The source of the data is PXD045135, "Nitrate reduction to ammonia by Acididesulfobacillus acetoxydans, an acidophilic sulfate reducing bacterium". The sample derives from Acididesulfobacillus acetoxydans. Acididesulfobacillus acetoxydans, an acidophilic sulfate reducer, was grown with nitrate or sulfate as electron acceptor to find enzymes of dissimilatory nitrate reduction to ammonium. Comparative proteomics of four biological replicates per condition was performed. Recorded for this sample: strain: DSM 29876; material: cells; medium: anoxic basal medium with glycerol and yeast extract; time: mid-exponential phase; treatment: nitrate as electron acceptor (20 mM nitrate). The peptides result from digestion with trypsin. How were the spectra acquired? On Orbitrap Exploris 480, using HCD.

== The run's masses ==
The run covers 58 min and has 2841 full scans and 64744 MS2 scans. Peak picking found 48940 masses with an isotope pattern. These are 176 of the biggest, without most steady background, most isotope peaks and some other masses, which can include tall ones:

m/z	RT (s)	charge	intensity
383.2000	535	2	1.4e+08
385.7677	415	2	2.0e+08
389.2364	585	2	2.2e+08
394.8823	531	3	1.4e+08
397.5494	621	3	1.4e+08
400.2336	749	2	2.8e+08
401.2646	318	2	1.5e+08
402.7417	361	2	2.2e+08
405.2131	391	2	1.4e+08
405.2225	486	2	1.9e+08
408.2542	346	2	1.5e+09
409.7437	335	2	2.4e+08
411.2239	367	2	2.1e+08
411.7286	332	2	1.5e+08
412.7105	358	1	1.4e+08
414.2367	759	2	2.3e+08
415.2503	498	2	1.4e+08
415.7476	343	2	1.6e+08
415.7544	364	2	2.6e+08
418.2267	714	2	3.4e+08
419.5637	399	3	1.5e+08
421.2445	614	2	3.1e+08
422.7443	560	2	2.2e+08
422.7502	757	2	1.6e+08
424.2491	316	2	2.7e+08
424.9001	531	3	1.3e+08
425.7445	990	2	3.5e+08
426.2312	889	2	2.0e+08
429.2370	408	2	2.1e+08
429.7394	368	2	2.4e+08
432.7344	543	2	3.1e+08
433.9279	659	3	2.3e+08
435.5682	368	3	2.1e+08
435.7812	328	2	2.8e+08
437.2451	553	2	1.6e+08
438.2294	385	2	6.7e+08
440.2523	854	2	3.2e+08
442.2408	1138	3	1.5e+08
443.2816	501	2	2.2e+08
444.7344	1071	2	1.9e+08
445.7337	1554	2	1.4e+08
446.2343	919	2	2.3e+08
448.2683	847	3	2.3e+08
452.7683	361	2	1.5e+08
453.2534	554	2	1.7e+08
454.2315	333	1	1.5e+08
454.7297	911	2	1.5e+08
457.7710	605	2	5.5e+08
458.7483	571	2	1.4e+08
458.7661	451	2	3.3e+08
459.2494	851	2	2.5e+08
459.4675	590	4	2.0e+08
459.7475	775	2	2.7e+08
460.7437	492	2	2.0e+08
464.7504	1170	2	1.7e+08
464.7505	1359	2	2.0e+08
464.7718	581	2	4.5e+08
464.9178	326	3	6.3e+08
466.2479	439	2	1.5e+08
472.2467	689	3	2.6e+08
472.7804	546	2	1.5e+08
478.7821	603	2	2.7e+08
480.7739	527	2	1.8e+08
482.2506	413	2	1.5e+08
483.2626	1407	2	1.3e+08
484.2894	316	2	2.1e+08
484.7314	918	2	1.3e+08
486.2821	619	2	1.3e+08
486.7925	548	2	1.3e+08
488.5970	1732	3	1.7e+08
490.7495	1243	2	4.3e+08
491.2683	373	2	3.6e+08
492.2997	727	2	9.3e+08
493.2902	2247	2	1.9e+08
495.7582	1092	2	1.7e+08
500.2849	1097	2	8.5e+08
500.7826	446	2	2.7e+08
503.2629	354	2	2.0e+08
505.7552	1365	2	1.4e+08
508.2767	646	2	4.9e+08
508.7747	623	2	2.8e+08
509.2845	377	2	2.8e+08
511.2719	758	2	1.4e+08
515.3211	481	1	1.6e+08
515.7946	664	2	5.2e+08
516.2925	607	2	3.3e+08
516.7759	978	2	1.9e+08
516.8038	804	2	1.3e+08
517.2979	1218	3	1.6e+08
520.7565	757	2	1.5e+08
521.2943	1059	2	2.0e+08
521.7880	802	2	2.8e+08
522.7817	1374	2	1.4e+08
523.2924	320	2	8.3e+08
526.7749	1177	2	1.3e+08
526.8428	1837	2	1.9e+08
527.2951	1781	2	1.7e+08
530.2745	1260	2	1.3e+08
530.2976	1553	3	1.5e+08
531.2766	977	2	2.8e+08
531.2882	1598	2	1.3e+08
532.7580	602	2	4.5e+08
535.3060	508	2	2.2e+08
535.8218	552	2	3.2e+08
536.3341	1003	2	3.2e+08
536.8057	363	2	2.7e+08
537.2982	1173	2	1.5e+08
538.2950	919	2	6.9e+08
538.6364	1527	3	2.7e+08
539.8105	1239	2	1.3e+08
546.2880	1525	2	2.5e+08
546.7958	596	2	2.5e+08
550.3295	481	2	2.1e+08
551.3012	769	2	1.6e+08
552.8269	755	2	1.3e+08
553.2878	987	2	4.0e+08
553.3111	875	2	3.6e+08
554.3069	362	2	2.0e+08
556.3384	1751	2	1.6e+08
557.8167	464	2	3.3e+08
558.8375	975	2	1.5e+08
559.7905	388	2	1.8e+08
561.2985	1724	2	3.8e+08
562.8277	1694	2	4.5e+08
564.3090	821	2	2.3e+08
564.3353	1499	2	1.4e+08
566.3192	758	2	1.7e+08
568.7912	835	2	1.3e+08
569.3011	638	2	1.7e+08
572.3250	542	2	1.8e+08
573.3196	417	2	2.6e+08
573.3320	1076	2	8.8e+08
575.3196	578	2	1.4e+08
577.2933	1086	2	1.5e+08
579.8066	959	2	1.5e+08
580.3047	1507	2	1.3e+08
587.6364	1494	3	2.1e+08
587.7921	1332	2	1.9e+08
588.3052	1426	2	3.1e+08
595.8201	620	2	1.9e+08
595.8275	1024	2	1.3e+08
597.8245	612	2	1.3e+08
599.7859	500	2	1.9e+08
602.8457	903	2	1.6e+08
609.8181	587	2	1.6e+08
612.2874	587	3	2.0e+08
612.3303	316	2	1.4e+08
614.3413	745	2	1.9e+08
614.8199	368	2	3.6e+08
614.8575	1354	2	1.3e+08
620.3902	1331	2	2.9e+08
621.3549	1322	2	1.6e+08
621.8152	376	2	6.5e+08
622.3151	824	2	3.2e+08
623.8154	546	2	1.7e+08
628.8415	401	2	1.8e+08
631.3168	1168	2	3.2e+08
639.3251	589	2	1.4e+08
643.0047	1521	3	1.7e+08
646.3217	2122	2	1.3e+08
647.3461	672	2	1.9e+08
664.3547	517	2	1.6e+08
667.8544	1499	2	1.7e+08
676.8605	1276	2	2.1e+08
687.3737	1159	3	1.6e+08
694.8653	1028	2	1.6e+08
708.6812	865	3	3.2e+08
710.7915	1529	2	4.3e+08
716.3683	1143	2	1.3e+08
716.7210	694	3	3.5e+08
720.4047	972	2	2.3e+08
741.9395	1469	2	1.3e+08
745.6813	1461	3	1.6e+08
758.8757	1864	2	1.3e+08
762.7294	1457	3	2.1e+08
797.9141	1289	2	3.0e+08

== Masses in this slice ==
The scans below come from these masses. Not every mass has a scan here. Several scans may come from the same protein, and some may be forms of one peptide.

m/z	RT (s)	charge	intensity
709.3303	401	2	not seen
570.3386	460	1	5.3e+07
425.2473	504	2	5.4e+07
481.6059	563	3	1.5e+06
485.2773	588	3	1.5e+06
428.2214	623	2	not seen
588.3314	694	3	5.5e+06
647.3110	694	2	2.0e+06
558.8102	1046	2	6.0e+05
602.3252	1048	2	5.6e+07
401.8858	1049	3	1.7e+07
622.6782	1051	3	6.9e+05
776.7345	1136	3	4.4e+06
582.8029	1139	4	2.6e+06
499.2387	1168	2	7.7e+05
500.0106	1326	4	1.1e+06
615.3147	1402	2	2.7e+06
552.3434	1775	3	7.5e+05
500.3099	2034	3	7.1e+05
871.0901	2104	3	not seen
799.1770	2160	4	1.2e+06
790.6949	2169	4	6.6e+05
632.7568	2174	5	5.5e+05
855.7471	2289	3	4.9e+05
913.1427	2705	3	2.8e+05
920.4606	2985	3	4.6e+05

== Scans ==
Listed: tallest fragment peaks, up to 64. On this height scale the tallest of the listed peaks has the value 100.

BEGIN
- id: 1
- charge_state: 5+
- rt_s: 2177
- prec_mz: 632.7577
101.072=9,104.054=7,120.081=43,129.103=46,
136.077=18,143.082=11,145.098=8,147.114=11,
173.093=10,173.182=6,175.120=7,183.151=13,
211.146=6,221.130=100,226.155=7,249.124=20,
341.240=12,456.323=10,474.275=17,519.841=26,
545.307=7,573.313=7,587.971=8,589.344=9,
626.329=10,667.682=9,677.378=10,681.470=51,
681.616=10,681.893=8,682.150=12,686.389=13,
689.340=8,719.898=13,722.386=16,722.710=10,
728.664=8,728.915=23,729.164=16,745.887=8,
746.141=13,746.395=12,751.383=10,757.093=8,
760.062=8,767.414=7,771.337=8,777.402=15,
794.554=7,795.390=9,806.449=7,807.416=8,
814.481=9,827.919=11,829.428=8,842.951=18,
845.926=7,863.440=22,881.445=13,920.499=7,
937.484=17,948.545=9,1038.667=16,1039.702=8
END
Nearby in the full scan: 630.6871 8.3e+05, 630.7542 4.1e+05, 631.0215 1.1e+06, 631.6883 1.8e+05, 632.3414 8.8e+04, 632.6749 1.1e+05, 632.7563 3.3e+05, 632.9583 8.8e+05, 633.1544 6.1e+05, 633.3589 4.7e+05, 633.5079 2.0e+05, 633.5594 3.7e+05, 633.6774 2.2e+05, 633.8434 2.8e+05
Peptide call: TFSTPHGGGGPGAGPVGVKEFLAPFLPKPLVK
Assignment confidence: tentative, 60%
Peak labels: 221.130 a2, 681.470 y6, 129.103 y1-H2O, 120.081 imm F, 519.841 y9++, 249.124 b2, 1038.667 y9, 341.240 y6++, 147.114 y1, 456.323 y4, 689.340 b16++, 794.554 y7

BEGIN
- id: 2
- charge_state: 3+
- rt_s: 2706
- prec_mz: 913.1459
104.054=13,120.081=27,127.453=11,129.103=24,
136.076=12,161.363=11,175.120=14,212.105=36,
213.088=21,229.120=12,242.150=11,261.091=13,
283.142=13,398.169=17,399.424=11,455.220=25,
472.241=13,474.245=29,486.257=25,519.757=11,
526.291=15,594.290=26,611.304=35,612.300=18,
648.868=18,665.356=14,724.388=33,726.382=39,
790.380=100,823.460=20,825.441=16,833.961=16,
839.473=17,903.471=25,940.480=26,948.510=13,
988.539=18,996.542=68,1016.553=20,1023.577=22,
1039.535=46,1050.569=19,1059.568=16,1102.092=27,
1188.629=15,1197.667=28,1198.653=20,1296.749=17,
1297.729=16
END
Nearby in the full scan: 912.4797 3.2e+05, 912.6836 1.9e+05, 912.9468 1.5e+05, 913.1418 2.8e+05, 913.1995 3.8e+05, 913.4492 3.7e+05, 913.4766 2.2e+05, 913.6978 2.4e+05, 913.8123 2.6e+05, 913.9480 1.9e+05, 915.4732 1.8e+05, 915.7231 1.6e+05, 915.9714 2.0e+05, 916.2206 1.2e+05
Peptide call: TGVDLPELDVPGQDLTALLPEEM(ox)LR
Assignment confidence: good, 90%
Peak labels: 790.380 y6, 1039.535 b10, 726.382 y6-CH4SO, 940.480 b9, 903.471 y7, 486.257 b5, 1016.553 y8, 612.300 internal PGQDLT, 398.169 internal PGQD, 825.441 b8, 1188.629 y10, 175.120 y1, 283.142 internal PGQ, 104.054 imm M
Another precursor seems to contribute: MENANEKNTNGENPNPDLEQIVFNLVLHGGNAR [z=4] - 261.091 b2, 474.245 y5, 611.304 y6, 724.388 y7, 823.460 y8

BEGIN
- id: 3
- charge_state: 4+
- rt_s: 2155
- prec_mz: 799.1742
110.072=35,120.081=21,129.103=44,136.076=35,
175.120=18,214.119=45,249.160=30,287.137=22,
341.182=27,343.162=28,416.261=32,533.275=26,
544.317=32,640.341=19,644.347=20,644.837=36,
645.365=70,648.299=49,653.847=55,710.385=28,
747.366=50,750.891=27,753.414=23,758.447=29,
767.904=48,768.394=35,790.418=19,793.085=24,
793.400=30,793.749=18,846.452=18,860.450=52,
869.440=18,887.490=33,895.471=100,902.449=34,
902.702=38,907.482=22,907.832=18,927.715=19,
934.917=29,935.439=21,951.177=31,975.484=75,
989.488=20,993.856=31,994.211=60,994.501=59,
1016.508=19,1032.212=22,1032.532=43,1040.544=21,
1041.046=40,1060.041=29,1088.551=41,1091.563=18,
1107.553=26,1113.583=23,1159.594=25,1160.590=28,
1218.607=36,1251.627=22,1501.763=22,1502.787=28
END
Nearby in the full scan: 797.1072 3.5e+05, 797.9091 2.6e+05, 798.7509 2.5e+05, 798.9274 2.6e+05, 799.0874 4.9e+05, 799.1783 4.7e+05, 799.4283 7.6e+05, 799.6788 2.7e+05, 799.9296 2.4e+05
Peptide call: VNEMLARLPGFVN(deam)LHPYQPEELTQGALR
Assignment confidence: tentative, 40%
Runners-up: VNEMLARLPGFVNLHPYQPEELTQGALR with an M+1 precursor - speculative, 35%
Either deamidation, or the instrument picked a heavier isotope.
Peak labels, assuming the first: 895.471 b16++, 645.365 y6, 214.119 b2, 1032.532 b18-NH3++, 1041.046 b18++, 1218.607 b21++, 136.076 imm Y, 110.072 imm H, 887.490 y8, 416.261 y4, 544.317 y5, 951.177 y25+++, 758.447 y7, 343.162 b3, 1113.583 y10, 1501.763 y13, 907.482 y24+++, 287.137 internal TQG, 1032.212 y27+++, 120.081 imm F, 175.120 y1

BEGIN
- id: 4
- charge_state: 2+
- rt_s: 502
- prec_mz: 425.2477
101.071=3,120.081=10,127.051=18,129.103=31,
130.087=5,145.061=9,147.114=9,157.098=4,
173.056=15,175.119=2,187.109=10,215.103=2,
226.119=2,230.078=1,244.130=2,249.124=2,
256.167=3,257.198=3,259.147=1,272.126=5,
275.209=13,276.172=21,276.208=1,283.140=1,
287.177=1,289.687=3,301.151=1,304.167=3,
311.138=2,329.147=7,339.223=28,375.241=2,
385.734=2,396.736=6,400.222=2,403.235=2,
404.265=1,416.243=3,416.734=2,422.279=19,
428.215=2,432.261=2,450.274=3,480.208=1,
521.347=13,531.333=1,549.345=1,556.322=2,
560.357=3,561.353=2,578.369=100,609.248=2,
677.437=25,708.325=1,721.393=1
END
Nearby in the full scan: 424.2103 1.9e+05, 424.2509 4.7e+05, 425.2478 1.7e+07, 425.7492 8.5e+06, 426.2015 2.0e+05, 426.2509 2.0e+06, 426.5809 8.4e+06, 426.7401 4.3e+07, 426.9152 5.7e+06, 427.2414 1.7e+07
Peptide call: GDVGVFKK
Assignment confidence: firm, 99%
Peak labels: 578.369 y5, 129.103 y1-H2O, 339.223 y6++, 677.437 y6, 276.172 internal FK, 422.279 y3, 173.056 b2, 275.209 y2, 521.347 y4, 187.109 internal DV-CO, 120.081 imm F, 147.114 y1, 145.061 a2, 329.147 b4, 396.736 y7++, 130.087 y1-NH3, 272.126 b3, 157.098 internal VG, 304.167 internal GVF, 289.687 y5++, 416.243 parent-H2O++, 257.198 y2-H2O, 256.167 internal VGV, 244.130 a3, 432.261 internal GVFK, 311.138 b4-H2O, 428.215 b5, 215.103 internal DV, 375.241 internal VFK, 400.222 a5, 416.734 parent-NH3++, 403.235 internal VGVF, 301.151 a4, 404.265 y3-H2O

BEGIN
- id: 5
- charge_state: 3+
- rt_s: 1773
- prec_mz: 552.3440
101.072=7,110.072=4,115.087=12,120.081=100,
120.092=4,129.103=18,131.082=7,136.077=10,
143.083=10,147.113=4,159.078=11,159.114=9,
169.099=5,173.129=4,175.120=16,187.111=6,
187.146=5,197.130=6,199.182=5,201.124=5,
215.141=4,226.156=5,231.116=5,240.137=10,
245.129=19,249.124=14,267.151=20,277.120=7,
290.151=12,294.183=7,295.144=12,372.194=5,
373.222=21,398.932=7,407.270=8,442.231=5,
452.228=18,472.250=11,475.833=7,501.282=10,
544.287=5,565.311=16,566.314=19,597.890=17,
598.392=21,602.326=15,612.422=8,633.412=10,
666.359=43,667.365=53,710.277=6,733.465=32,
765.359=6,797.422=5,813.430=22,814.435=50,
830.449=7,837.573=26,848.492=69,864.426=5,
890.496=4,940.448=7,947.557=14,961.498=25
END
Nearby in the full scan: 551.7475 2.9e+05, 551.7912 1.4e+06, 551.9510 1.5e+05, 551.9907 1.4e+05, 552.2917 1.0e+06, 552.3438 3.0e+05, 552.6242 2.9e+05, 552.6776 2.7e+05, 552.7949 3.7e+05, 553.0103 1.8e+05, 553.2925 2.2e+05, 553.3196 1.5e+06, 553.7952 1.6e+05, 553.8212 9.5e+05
Peptide call: EFLAPFLPKPLVKR
Assignment confidence: firm, 99%
Peak labels: 120.081 imm F, 837.573 y7, 598.392 y10++ isotope, 597.890 y10++, 175.120 y1, 249.124 a2, 633.412 y11++, 612.422 y5, 475.833 y8++, 277.120 b2, 372.194 b3-H2O
Another precursor seems to contribute: ASVDGGLVLFK [z=2] - 147.113 y1, 159.078 b2, 294.183 y2, 407.270 y3, 733.465 y7, 848.492 y8, 947.557 y9

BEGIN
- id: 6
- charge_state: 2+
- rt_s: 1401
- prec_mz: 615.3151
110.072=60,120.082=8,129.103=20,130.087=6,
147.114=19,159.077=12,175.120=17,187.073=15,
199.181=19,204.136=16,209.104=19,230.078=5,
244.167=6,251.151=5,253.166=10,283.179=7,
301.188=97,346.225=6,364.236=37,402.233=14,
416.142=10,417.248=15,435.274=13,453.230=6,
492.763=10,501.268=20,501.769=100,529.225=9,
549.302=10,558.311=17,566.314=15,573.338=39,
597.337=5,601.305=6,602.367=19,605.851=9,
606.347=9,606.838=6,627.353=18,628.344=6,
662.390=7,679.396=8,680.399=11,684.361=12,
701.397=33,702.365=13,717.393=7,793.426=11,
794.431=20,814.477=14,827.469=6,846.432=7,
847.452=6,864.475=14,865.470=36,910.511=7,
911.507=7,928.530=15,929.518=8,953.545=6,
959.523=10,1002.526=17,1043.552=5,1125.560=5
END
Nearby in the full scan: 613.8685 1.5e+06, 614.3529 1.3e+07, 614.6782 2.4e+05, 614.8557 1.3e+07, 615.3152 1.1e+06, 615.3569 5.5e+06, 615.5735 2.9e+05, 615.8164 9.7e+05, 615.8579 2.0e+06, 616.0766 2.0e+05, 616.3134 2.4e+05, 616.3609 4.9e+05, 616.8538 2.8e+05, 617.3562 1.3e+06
Peptide call: DADNLQGVLER
Assignment confidence: firm, 99%
Peak labels: 573.338 y5, 701.397 y6, 175.120 y1, 928.530 y8, 417.248 y3, 187.073 b2, 814.477 y7, 159.077 a2, 416.142 b4, 529.225 b5, 911.507 y8-NH3, 910.511 y8-H2O, 1043.552 y9
Another precursor seems to contribute: LLHAMIFTPGK [z=2] - 147.114 y1, 204.136 y2, 301.188 y3, 364.236 b3, 402.233 y4, 435.274 b4, 549.302 y5, 566.314 b5, 662.390 y6, 679.396 b6, 793.426 y7

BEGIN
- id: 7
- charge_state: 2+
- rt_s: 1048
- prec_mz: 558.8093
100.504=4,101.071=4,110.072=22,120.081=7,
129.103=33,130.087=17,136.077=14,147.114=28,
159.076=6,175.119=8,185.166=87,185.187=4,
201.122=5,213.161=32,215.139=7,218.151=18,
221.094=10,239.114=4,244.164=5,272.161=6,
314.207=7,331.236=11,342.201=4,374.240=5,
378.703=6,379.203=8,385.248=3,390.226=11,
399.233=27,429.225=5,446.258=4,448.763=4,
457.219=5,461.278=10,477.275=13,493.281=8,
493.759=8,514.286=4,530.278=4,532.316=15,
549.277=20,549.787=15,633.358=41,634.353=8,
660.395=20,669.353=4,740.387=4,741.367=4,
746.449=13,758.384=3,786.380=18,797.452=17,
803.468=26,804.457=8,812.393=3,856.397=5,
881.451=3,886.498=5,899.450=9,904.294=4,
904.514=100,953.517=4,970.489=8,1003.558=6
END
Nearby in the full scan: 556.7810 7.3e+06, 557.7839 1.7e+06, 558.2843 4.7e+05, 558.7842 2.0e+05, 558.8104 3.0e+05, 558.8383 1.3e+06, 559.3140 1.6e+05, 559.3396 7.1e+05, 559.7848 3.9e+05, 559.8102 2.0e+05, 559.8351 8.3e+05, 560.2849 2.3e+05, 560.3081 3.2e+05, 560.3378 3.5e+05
Peptide call: YGVHTLDLAK
Assignment confidence: firm, 99%
Peak labels: 129.103 y1-H2O, 147.114 y1, 399.233 y7++, 110.072 imm H, 660.395 y6, 786.380 b7, 218.151 y2, 797.452 y7, 130.087 y1-NH3, 136.077 imm Y, 477.275 y9++, 331.236 y3, 390.226 y7-H2O++, 221.094 b2, 899.450 b8, 970.489 b9, 314.207 y3-NH3, 201.122 y2-NH3, 457.219 b4, 429.225 a4, 448.763 y8++, 342.201 internal LDL, 446.258 y4, 881.451 b8-H2O, 758.384 a7

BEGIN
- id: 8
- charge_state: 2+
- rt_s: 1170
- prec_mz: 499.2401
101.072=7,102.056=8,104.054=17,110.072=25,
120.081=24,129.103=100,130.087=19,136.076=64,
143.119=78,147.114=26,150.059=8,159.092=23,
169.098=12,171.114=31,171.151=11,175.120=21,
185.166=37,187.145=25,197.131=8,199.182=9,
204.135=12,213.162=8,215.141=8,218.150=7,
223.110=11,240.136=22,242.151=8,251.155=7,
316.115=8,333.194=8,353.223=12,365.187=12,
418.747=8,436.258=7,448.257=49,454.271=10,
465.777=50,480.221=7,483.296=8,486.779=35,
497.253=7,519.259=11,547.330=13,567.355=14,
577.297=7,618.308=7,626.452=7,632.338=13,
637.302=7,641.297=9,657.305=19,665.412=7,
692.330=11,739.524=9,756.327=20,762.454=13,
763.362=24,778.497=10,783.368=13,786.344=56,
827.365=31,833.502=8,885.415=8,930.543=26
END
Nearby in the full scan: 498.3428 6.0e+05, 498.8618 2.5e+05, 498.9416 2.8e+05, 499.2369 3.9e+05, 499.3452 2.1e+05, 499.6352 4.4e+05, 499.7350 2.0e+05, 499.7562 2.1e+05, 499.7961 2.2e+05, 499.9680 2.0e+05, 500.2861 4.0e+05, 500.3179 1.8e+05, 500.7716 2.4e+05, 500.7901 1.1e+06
Peptide call: GLADEFM(ox)AK
Assignment confidence: firm, 99%
Peak labels: 129.103 y1-H2O, 143.119 a2, 448.257 y4-CH4SO, 827.365 y7, 171.114 b2, 147.114 y1, 763.362 y7-CH4SO, 120.081 imm F, 756.327 y6, 130.087 y1-NH3, 104.054 imm M, 365.187 y3, 692.330 y6-CH4SO, 641.297 y5, 102.056 imm E, 316.115 internal ADE, 242.151 b3, 218.150 y2, 577.297 y5-CH4SO

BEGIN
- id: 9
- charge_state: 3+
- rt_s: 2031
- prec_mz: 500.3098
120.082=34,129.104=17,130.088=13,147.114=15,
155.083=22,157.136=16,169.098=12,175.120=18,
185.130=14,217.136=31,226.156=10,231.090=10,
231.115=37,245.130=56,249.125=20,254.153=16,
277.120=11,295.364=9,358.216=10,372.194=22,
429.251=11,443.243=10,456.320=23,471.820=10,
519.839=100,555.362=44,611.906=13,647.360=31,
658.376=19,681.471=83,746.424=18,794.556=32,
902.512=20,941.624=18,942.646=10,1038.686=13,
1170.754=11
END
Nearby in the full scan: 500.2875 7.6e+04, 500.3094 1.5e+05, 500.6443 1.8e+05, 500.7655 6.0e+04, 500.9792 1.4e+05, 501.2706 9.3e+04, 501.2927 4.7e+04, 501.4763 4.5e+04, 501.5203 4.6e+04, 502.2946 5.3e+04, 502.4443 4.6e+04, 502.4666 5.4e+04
Compared with scan 5, this peptide measures about 156.10 Da lighter. Shared peaks include that scan's b2. Moved by the same mass, divided by the ion's charge: scan 5's y5 to 456.320 (y4 here), y7 to 681.471 (y6 here), y10++ to 519.839 (y9++ here), y11++ to 555.362 (y10++ here).
Peptide call: EFLAPFLPKPLVK
Assignment confidence: firm, 99%
Peak labels: 519.839 y9++, 681.471 y6, 245.130 internal PF, 555.362 y10++, 120.082 imm F, 794.556 y7, 217.136 internal PF-CO, 456.320 y4, 372.194 b3-H2O, 249.125 a2, 941.624 y8, 129.104 y1-H2O, 157.136 internal LA-CO, 147.114 y1, 185.130 internal LA, 1038.686 y9, 130.088 y1-NH3, 611.906 y11++, 169.098 internal AP, 277.120 b2, 429.251 internal FLAP, 358.216 internal PFL, 226.156 internal PK

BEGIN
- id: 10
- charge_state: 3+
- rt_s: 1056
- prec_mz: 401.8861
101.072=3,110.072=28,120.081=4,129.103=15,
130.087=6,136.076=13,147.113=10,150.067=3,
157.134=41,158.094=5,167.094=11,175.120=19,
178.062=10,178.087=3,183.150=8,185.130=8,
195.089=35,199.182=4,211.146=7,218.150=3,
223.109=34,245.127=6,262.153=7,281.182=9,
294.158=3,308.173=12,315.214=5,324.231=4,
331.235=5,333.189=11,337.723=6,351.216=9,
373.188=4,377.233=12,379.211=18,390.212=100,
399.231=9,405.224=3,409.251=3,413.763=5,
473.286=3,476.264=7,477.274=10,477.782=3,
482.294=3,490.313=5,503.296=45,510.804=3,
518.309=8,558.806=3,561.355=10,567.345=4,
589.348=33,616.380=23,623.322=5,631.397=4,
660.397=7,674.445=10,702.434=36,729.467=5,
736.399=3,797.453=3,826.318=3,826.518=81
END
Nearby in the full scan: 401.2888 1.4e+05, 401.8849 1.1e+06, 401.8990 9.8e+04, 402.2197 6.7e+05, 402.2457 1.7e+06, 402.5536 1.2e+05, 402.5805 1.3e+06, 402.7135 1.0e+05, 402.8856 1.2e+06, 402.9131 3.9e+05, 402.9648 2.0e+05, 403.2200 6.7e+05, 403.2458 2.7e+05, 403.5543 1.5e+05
Against scan 7, this peptide measures about 87.03 Da heavier. Recurring here: scan 7's y1, y2, y3, y6, y7, y7++ and y9++.
Peptide call: SYGVHTLDLAK
Assignment confidence: firm, 99%
Peak labels: 223.109 a2, 110.072 imm H, 129.103 y1-H2O, 136.076 imm Y, 147.113 y1, 477.274 y9++, 399.231 y7++, 660.397 y6, 130.087 y1-NH3, 331.235 y3, 218.150 y2, 558.806 y10++, 797.453 y7
Another precursor seems to contribute: ALGHPILLGASR [z=3] - 175.120 y1, 185.130 b2, 262.153 y2, 333.189 y3, 379.211 b4, 390.212 y4, 476.264 b5, 503.296 y5, 589.348 b6, 616.380 y6, 702.434 b7, 729.467 y7, 826.518 y8

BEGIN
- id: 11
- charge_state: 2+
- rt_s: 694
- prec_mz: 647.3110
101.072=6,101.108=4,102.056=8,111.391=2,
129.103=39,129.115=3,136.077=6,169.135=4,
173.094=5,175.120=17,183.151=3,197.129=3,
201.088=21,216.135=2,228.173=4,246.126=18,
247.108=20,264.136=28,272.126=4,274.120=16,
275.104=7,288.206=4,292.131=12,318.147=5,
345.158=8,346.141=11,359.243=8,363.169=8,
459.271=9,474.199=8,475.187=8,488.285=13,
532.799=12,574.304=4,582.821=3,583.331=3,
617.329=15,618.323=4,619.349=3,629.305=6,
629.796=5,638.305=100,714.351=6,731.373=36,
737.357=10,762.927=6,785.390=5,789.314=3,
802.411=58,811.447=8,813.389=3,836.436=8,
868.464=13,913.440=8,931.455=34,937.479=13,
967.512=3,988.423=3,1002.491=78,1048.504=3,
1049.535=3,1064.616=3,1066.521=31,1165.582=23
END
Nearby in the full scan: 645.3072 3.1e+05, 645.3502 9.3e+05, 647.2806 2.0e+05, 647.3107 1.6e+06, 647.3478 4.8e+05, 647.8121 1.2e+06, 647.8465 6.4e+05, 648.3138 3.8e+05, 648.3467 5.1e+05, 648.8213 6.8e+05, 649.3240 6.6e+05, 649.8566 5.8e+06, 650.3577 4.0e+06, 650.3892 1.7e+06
Peptide call: QYAEANEEAIR
Assignment confidence: firm, 99%
Peak labels: 638.305 parent-H2O++, 1002.491 y9, 802.411 y7, 731.373 y6, 931.455 y8, 264.136 a2, 201.088 internal AE, 175.120 y1, 274.120 b2-H2O, 617.329 y5, 488.285 y4, 292.131 b2, 346.141 b3-NH3, 359.243 y3, 475.187 b4-NH3, 102.056 imm E, 363.169 b3, 913.440 y8-H2O, 474.199 b4-H2O, 345.158 b3-H2O, 275.104 b2-NH3, 101.072 a1, 714.351 y6-NH3, 136.077 imm Y, 785.390 y7-NH3, 173.094 internal AE-CO, 272.126 internal AEA, 288.206 y2, 129.115 imm R, 789.314 b7-NH3
Another precursor seems to contribute: KVETVYDNVAR [z=2] - 228.173 b2, 459.271 y4, 836.436 y7, 937.479 y8, 1066.521 y9

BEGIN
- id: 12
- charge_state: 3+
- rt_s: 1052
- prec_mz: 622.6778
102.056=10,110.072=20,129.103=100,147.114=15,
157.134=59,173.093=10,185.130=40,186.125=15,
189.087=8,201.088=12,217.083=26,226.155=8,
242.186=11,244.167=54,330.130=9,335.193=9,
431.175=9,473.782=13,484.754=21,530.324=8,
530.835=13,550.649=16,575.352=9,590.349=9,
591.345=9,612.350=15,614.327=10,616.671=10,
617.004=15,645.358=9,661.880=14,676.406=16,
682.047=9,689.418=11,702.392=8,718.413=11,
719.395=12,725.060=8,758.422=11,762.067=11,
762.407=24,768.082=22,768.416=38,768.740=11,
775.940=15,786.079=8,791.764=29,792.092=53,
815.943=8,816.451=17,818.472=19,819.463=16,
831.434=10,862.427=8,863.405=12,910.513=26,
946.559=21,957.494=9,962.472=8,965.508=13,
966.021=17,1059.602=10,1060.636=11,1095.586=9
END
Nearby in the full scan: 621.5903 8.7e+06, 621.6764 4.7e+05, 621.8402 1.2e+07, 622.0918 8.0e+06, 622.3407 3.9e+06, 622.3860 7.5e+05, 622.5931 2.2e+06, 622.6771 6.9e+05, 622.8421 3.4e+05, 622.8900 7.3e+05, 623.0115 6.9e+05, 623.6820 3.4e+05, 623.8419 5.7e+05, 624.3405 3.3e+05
Peptide call: TDVDLVKNAPHTTLVSR
Assignment confidence: firm, 99%
Peak labels: 910.513 y8, 217.083 b2, 110.072 imm H, 816.451 y15-H2O++, 676.406 y6, 550.649 y15+++, 775.940 y14++, 612.350 y11++, 617.004 parent-NH3+++, 661.880 y12++, 718.413 y13++, 616.671 parent-H2O+++, 330.130 internal DVD, 575.352 y5, 1095.586 y10, 431.175 b4, 189.087 a2
Another precursor seems to contribute: AIIKEVALATSK [z=2] - 147.114 y1, 185.130 b2, 335.193 y3, 590.349 y6, 689.418 y7, 946.559 y9

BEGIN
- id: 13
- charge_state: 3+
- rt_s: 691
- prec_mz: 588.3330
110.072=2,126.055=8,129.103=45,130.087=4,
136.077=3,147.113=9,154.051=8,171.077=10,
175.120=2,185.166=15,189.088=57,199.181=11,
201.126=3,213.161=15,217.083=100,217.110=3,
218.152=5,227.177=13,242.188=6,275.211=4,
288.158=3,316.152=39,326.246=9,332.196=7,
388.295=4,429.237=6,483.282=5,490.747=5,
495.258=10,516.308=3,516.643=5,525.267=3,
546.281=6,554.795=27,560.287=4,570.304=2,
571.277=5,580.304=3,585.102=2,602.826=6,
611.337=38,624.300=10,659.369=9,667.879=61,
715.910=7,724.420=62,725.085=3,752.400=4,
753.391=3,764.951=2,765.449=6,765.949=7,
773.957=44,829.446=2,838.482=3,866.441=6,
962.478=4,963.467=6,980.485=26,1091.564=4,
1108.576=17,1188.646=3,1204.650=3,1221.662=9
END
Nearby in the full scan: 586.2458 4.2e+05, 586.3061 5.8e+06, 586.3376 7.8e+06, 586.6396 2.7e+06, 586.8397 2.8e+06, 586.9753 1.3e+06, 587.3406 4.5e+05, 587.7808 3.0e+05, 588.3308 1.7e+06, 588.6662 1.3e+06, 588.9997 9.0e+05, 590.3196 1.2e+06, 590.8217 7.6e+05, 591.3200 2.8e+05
Peptide call: SEVILIKNNKEYNAK
Assignment confidence: firm, 99%
Peak labels: 217.083 b2, 724.420 y12++, 667.879 y11++, 189.088 a2, 129.103 y1-H2O, 773.957 y13++, 316.152 b3, 611.337 y10++, 554.795 y9++, 980.485 y8, 1108.576 y9, 185.166 internal VI-CO, 213.161 internal VI, 227.177 internal IL, 199.181 internal IL-CO, 495.258 y4, 624.300 y5, 326.246 internal VIL, 659.369 y11-NH3++, 1221.662 y10, 147.113 y1, 715.910 y12-NH3++, 765.949 y13-NH3++ isotope, 332.196 y3, 242.188 internal IK, 602.826 y10-NH3++, 866.441 y7, 546.281 y9-NH3++, 765.449 y13-NH3++, 429.237 b4, 963.467 y8-NH3, 218.152 y2, 490.747 y8++, 516.643 y13+++ isotope, 483.282 y12+++, 752.400 y6, 130.087 y1-NH3, 1091.564 y9-NH3, 962.478 y8-H2O, 838.482 y14++, 516.308 y13+++, 201.126 y2-NH3, 1204.650 y10-NH3, 288.158 a3, 136.077 imm Y, 764.951 y13-H2O++

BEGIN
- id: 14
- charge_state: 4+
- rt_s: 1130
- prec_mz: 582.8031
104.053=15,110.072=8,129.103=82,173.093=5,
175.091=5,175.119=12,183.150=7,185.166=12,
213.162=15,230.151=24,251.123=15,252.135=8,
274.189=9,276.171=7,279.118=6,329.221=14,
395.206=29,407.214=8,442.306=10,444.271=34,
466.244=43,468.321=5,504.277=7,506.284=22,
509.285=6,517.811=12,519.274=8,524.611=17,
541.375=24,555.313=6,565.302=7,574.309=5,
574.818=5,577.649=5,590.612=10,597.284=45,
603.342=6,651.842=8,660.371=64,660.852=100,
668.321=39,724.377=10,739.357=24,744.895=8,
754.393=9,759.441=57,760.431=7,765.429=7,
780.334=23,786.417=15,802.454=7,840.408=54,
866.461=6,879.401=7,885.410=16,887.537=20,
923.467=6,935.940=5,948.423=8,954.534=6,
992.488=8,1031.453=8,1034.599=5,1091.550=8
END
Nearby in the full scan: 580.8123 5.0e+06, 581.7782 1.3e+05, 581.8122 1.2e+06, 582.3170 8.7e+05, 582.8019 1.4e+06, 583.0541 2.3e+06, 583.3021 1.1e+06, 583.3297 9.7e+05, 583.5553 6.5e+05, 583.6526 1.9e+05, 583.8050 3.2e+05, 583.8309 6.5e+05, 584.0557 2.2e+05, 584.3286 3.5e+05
Peptide call: TKVIVPDSAHGTNPATAAMAGYR
Assignment confidence: firm, 99%
Peak labels: 660.852 b13++, 840.408 y8, 597.284 y5, 466.244 y4, 668.321 y6, 395.206 y3, 230.151 b2, 739.357 y7, 541.375 b5, 885.410 y18-H2O++, 786.417 b16-H2O++, 213.162 internal VI, 104.053 imm M, 329.221 b3, 185.166 internal VI-CO, 175.119 y1, 442.306 b4, 651.842 b13-H2O++, 744.895 b15++, 110.072 imm H, 866.461 b18++, 923.467 b19-NH3++, 173.093 internal AT
Another precursor seems to contribute: MFKVGVTEVR [z=2] - 274.189 y2, 279.118 b2, 407.214 b3, 504.277 y4, 506.284 b4, 660.371 y6, 759.441 y7, 887.537 y8, 1034.599 y9

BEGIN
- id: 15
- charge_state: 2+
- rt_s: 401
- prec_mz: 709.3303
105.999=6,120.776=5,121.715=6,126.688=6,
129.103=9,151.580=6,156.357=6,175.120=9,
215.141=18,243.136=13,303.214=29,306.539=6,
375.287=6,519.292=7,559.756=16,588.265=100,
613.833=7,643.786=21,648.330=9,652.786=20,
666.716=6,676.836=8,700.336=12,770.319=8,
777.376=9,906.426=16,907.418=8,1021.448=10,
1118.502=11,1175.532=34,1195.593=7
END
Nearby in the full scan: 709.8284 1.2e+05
Peptide call: IEGPDEEETDKR
Assignment confidence: firm, 99%
Peak labels: 588.265 y10++, 1175.532 y10, 303.214 y2, 643.786 y11-H2O++, 652.786 y11++, 215.141 a2, 559.756 y9++, 906.426 y7, 243.136 b2, 1118.502 y9, 1021.448 y8, 648.330 y5, 777.376 y6, 175.120 y1, 770.319 b7, 519.292 y4

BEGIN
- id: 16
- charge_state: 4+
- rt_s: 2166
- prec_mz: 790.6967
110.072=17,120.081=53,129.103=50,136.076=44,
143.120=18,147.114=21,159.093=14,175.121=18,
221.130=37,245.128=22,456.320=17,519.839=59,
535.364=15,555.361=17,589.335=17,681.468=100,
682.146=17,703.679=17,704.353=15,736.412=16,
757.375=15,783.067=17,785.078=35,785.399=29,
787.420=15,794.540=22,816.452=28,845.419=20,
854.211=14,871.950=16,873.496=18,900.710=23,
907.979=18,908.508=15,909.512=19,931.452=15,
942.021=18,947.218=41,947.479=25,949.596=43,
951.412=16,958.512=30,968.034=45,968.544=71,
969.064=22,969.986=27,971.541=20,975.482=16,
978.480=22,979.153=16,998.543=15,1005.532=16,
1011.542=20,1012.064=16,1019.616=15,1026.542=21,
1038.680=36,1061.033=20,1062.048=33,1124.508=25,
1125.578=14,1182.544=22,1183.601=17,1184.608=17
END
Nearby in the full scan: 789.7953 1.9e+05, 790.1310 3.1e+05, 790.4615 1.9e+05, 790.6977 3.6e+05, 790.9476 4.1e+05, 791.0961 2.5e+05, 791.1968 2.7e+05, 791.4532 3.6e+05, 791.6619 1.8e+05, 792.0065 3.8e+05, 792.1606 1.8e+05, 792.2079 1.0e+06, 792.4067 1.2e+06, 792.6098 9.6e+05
Relative to scan 9, this peptide measures about 1660.85 Da heavier. Shared peaks include scan 9's y1, y4, y6, y7, y9, y9++ and y10++.
Peptide call: TFSTPHGGGGPGAGPVGVKEFLAPFLPKPLVK
Assignment confidence: good, 90%
Peak labels: 681.468 y6, 519.839 y9++, 120.081 imm F, 129.103 y1-H2O, 221.130 a2, 1038.680 y9, 1124.508 b13, 794.540 y7, 147.114 y1, 110.072 imm H, 456.320 y4, 1183.601 b25++, 555.361 y10++, 535.364 internal PKPLV, 908.508 y28+++

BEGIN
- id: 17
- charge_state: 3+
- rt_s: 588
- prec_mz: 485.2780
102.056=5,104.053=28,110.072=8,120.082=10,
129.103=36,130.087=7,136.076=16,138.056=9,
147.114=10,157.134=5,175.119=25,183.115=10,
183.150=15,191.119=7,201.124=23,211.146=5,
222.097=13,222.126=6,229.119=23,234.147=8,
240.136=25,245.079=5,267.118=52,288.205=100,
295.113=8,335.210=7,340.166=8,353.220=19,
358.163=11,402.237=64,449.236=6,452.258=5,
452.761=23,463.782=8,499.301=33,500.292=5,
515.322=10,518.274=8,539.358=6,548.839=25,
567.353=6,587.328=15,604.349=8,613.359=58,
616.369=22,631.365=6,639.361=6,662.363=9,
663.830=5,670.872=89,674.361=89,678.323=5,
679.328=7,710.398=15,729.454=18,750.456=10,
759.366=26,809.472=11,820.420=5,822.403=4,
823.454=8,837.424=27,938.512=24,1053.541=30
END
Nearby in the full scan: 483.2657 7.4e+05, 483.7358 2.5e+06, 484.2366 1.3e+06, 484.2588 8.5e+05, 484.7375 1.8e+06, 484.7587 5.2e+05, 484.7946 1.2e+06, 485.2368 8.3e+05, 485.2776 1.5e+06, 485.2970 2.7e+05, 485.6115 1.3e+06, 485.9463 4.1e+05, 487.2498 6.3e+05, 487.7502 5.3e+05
Peptide call: LDEVAAARKPDIR
Assignment confidence: firm, 99%
Peak labels: 288.205 y2, 670.872 y12++, 613.359 y11++, 499.301 y9++, 548.839 y10++, 175.119 y1, 229.119 b2, 201.124 a2, 358.163 b3, 662.363 y12-NH3++, 463.782 y8++, 604.349 y11-H2O++, 102.056 imm E

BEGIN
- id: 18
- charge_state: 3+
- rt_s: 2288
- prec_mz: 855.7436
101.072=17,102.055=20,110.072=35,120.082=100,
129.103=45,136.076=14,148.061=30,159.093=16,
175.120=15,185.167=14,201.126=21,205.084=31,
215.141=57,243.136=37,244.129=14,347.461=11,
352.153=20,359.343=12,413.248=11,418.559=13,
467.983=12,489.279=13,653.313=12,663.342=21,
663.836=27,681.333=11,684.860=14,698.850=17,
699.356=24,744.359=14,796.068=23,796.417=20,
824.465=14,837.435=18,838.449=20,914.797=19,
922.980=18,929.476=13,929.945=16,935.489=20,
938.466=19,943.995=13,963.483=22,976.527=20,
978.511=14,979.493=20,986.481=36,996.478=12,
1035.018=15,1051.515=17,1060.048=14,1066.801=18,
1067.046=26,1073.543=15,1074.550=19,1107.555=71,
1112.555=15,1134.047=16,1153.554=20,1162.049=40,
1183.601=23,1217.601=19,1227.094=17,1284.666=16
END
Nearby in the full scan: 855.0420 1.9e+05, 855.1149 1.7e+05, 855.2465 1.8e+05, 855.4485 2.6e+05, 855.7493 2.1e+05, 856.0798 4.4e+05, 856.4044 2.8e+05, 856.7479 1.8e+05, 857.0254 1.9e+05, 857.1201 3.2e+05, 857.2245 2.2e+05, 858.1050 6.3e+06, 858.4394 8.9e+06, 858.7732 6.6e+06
Peptide call: IEGPDEEETDKRLQALFAGNFGE
Assignment confidence: tentative, 60%
Peak labels: 120.082 imm F, 1107.555 b20++, 215.141 a2, 1162.049 y21++, 243.136 b2, 986.481 b17++, 205.084 y2, 148.061 y1, 102.055 imm E, 1153.554 y21-NH3++, 352.153 y3, 101.072 imm Q

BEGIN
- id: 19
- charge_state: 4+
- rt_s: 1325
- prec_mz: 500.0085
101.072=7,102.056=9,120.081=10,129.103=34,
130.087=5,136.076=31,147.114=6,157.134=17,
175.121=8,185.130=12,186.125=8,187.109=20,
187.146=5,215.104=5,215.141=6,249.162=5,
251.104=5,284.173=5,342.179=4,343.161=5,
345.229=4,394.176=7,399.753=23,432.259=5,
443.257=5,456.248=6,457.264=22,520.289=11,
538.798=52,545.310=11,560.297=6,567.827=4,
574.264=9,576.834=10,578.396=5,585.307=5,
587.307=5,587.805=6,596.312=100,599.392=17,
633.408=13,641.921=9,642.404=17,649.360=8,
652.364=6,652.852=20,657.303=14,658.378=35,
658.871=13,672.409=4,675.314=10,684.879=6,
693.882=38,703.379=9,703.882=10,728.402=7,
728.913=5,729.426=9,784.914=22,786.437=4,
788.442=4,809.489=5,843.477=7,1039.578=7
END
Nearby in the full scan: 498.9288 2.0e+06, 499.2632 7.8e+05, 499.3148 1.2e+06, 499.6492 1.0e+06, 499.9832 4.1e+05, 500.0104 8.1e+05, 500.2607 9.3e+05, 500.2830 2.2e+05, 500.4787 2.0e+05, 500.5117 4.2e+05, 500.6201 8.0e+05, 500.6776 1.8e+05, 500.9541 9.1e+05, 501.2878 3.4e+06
Peptide call: ENGKYTLDYDRPLSIGR
Assignment confidence: firm, 99%
Peak labels: 596.312 y10++, 538.798 y9++, 136.076 imm Y, 399.753 y7++, 784.914 y13++, 457.264 y8++, 652.852 y11++, 642.404 y6, 703.882 y12++ isotope, 675.314 b6-H2O, 574.264 b5-H2O, 703.379 y12++, 102.056 a1, 175.121 y1, 186.125 internal GK, 587.805 y10-NH3++, 215.141 internal TL, 585.307 y15+++, 432.259 y4, 187.146 internal TL-CO, 587.307 y10-H2O++, 215.104 b4++, 345.229 y3

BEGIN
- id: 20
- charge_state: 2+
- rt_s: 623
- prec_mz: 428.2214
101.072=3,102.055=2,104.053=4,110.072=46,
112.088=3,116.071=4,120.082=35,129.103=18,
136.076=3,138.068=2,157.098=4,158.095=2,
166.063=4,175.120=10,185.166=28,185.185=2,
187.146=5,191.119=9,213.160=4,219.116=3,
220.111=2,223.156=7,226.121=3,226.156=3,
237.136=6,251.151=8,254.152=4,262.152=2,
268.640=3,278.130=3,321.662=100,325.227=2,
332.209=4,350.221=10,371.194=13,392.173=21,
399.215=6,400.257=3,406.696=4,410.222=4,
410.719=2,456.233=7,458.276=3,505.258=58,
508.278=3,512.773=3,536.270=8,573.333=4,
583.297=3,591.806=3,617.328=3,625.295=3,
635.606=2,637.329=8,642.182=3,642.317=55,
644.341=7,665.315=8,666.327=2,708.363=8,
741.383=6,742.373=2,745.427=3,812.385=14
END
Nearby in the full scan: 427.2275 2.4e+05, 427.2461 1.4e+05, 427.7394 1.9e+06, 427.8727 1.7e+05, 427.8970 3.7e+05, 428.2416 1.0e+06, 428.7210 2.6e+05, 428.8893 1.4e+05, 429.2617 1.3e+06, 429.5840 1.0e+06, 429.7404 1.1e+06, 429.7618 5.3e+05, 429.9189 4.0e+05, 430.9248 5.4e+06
Peptide call: FAETM(ox)IK
Assignment confidence: good, 90%
Peak labels: 120.082 imm F, 129.103 y1-H2O, 191.119 a2, 708.363 y6, 637.329 y5, 104.053 imm M, 508.278 y4, 219.116 b2, 102.055 imm E

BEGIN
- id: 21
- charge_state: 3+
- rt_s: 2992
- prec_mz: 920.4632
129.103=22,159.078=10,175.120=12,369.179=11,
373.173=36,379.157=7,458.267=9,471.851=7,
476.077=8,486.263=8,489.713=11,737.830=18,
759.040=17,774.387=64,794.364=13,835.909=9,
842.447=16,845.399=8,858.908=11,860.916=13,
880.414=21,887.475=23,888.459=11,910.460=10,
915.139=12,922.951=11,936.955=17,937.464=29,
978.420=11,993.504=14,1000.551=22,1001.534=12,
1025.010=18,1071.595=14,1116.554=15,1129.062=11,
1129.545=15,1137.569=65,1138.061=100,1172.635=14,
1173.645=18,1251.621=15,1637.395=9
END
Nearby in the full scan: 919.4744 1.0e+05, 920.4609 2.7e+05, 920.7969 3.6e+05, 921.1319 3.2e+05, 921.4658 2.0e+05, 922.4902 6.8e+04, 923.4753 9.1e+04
Peptide call: TGVDLPELDVPGQDLTALLPEEMLR plus a potassium ion in place of a proton (+37.956 Da), site not determined
Assignment confidence: tentative, 40%
Peak labels: 1138.061 y20++ isotope, 1137.569 y20++, 774.387 y6, 373.173 b4, 887.475 y7, 1000.551 y8, 1173.645 y10 isotope, 1251.621 y22++, 1172.635 y10, 1071.595 y9, 175.120 y1, 978.420 b9, 369.179 internal DVPG, 1129.062 y20-NH3++, 159.078 b2, 458.267 a5, 845.399 b8-H2O, 486.263 b5

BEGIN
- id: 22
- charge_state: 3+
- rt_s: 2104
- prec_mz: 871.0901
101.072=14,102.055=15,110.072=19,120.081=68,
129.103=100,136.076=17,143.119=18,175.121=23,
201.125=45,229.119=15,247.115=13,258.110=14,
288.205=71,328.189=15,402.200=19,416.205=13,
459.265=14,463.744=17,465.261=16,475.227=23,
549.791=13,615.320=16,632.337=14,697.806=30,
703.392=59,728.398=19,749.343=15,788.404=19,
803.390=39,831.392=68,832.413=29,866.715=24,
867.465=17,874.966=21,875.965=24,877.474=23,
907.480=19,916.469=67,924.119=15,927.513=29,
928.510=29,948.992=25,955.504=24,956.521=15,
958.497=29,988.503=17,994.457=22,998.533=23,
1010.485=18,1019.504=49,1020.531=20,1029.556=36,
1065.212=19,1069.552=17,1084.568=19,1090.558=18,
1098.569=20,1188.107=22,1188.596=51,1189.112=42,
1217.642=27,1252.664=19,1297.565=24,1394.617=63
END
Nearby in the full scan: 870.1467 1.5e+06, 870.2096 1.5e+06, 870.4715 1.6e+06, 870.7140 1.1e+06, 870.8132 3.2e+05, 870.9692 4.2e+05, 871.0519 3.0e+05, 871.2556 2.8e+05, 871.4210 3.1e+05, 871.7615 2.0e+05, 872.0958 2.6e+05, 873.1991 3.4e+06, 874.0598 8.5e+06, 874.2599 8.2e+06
Peptide call: RPESFWLISTPSTDYPSLDEDR
Assignment confidence: good, 90%
Peak labels: 120.081 imm F, 831.392 y7, 916.469 b7, 1394.617 y12, 803.390 b6, 1029.556 b8, 1217.642 b10, 1297.565 y11, 175.121 y1, 994.457 y8, 402.200 b6++, 136.076 imm Y, 102.055 imm E, 549.791 b9-H2O++

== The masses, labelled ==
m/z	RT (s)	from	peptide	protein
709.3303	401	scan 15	IEGPDEEETDKR	Phosphocarrier protein HPr (A0A8S0VYH7)
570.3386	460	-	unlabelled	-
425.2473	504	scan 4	GDVGVFKK	ABC transporter (A0A8S0Y1X5)
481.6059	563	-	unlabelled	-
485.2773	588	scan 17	LDEVAAARKPDIR	gcvPB
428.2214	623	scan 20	FAETM(ox)IK	gcvPB
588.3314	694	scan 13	SEVILIKNNKEYNAK	Phosphocarrier protein HPr (A0A8S0VYH7)
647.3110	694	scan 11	QYAEANEEAIR	FAD dependent oxidoreductase (A0A8S0W4I1)
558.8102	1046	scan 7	YGVHTLDLAK	gcvPB
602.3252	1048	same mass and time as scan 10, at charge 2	SYGVHTLDLAK	gcvPB
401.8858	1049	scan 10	SYGVHTLDLAK	gcvPB
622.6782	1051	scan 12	TDVDLVKNAPHTTLVSR	gcvPB
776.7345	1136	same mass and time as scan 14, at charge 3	TKVIVPDSAHGTNPATAAMAGYR	gcvPB
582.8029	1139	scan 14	TKVIVPDSAHGTNPATAAMAGYR	gcvPB
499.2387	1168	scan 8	GLADEFM(ox)AK	FAD dependent oxidoreductase (A0A8S0W4I1)
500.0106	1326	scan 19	ENGKYTLDYDRPLSIGR	gcvPB
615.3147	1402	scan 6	DADNLQGVLER	ABC transporter (A0A8S0Y1X5)
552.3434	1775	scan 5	EFLAPFLPKPLVKR	gcvPB
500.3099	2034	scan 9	EFLAPFLPKPLVK	gcvPB
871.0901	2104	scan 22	RPESFWLISTPSTDYPSLDEDR	FAD dependent oxidoreductase (A0A8S0W4I1)
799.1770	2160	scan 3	VNEMLARLPGFVN(deam)LHPYQPEELTQGALR (only a guess)	gcvPB, if the peptide is right
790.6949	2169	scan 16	TFSTPHGGGGPGAGPVGVKEFLAPFLPKPLVK	gcvPB
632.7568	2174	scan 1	TFSTPHGGGGPGAGPVGVKEFLAPFLPKPLVK (uncertain)	gcvPB, if the peptide is right
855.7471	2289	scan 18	IEGPDEEETDKRLQALFAGNFGE (uncertain)	Phosphocarrier protein HPr (A0A8S0VYH7), if the peptide is right
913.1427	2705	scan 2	TGVDLPELDVPGQDLTALLPEEM(ox)LR	gcvPB
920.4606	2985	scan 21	TGVDLPELDVPGQDLTALLPEEMLR plus a potassium ion in place of a proton (+37.956 Da), site not determined (only a guess)	gcvPB, if the peptide is right

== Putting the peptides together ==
- Scans 2, 5, 7, 9, 10, 12, 14, 16, 17, 19 and 20: 11 peptides of Probable glycine dehydrogenase (decarboxylating) subunit 2 (gcvPB, A0A8S0X104). These scans cover residues 17-41, 163-185, 273-305, 307-323, 392-402, 440-446 and 453-482 of its 487 residues. Scans 1, 3 and 21 may belong here too.
- Scans 4 and 6: 2 peptides of ABC transporter (DEACI_0714, A0A8S0Y1X5). These scans cover residues 67-74 and 103-113 of its 209 residues.
- Scans 8, 11 and 22: 3 peptides of FAD dependent oxidoreductase (DEACI_2803, A0A8S0W4I1). These scans cover residues 5-35 and 104-114 of its 520 residues.
- Scans 13 and 15: 2 peptides of Phosphocarrier protein HPr (DEACI_3464, A0A8S0VYH7). These scans cover residues 31-45 and 65-76 of its 87 residues. Scan 18 may belong here too.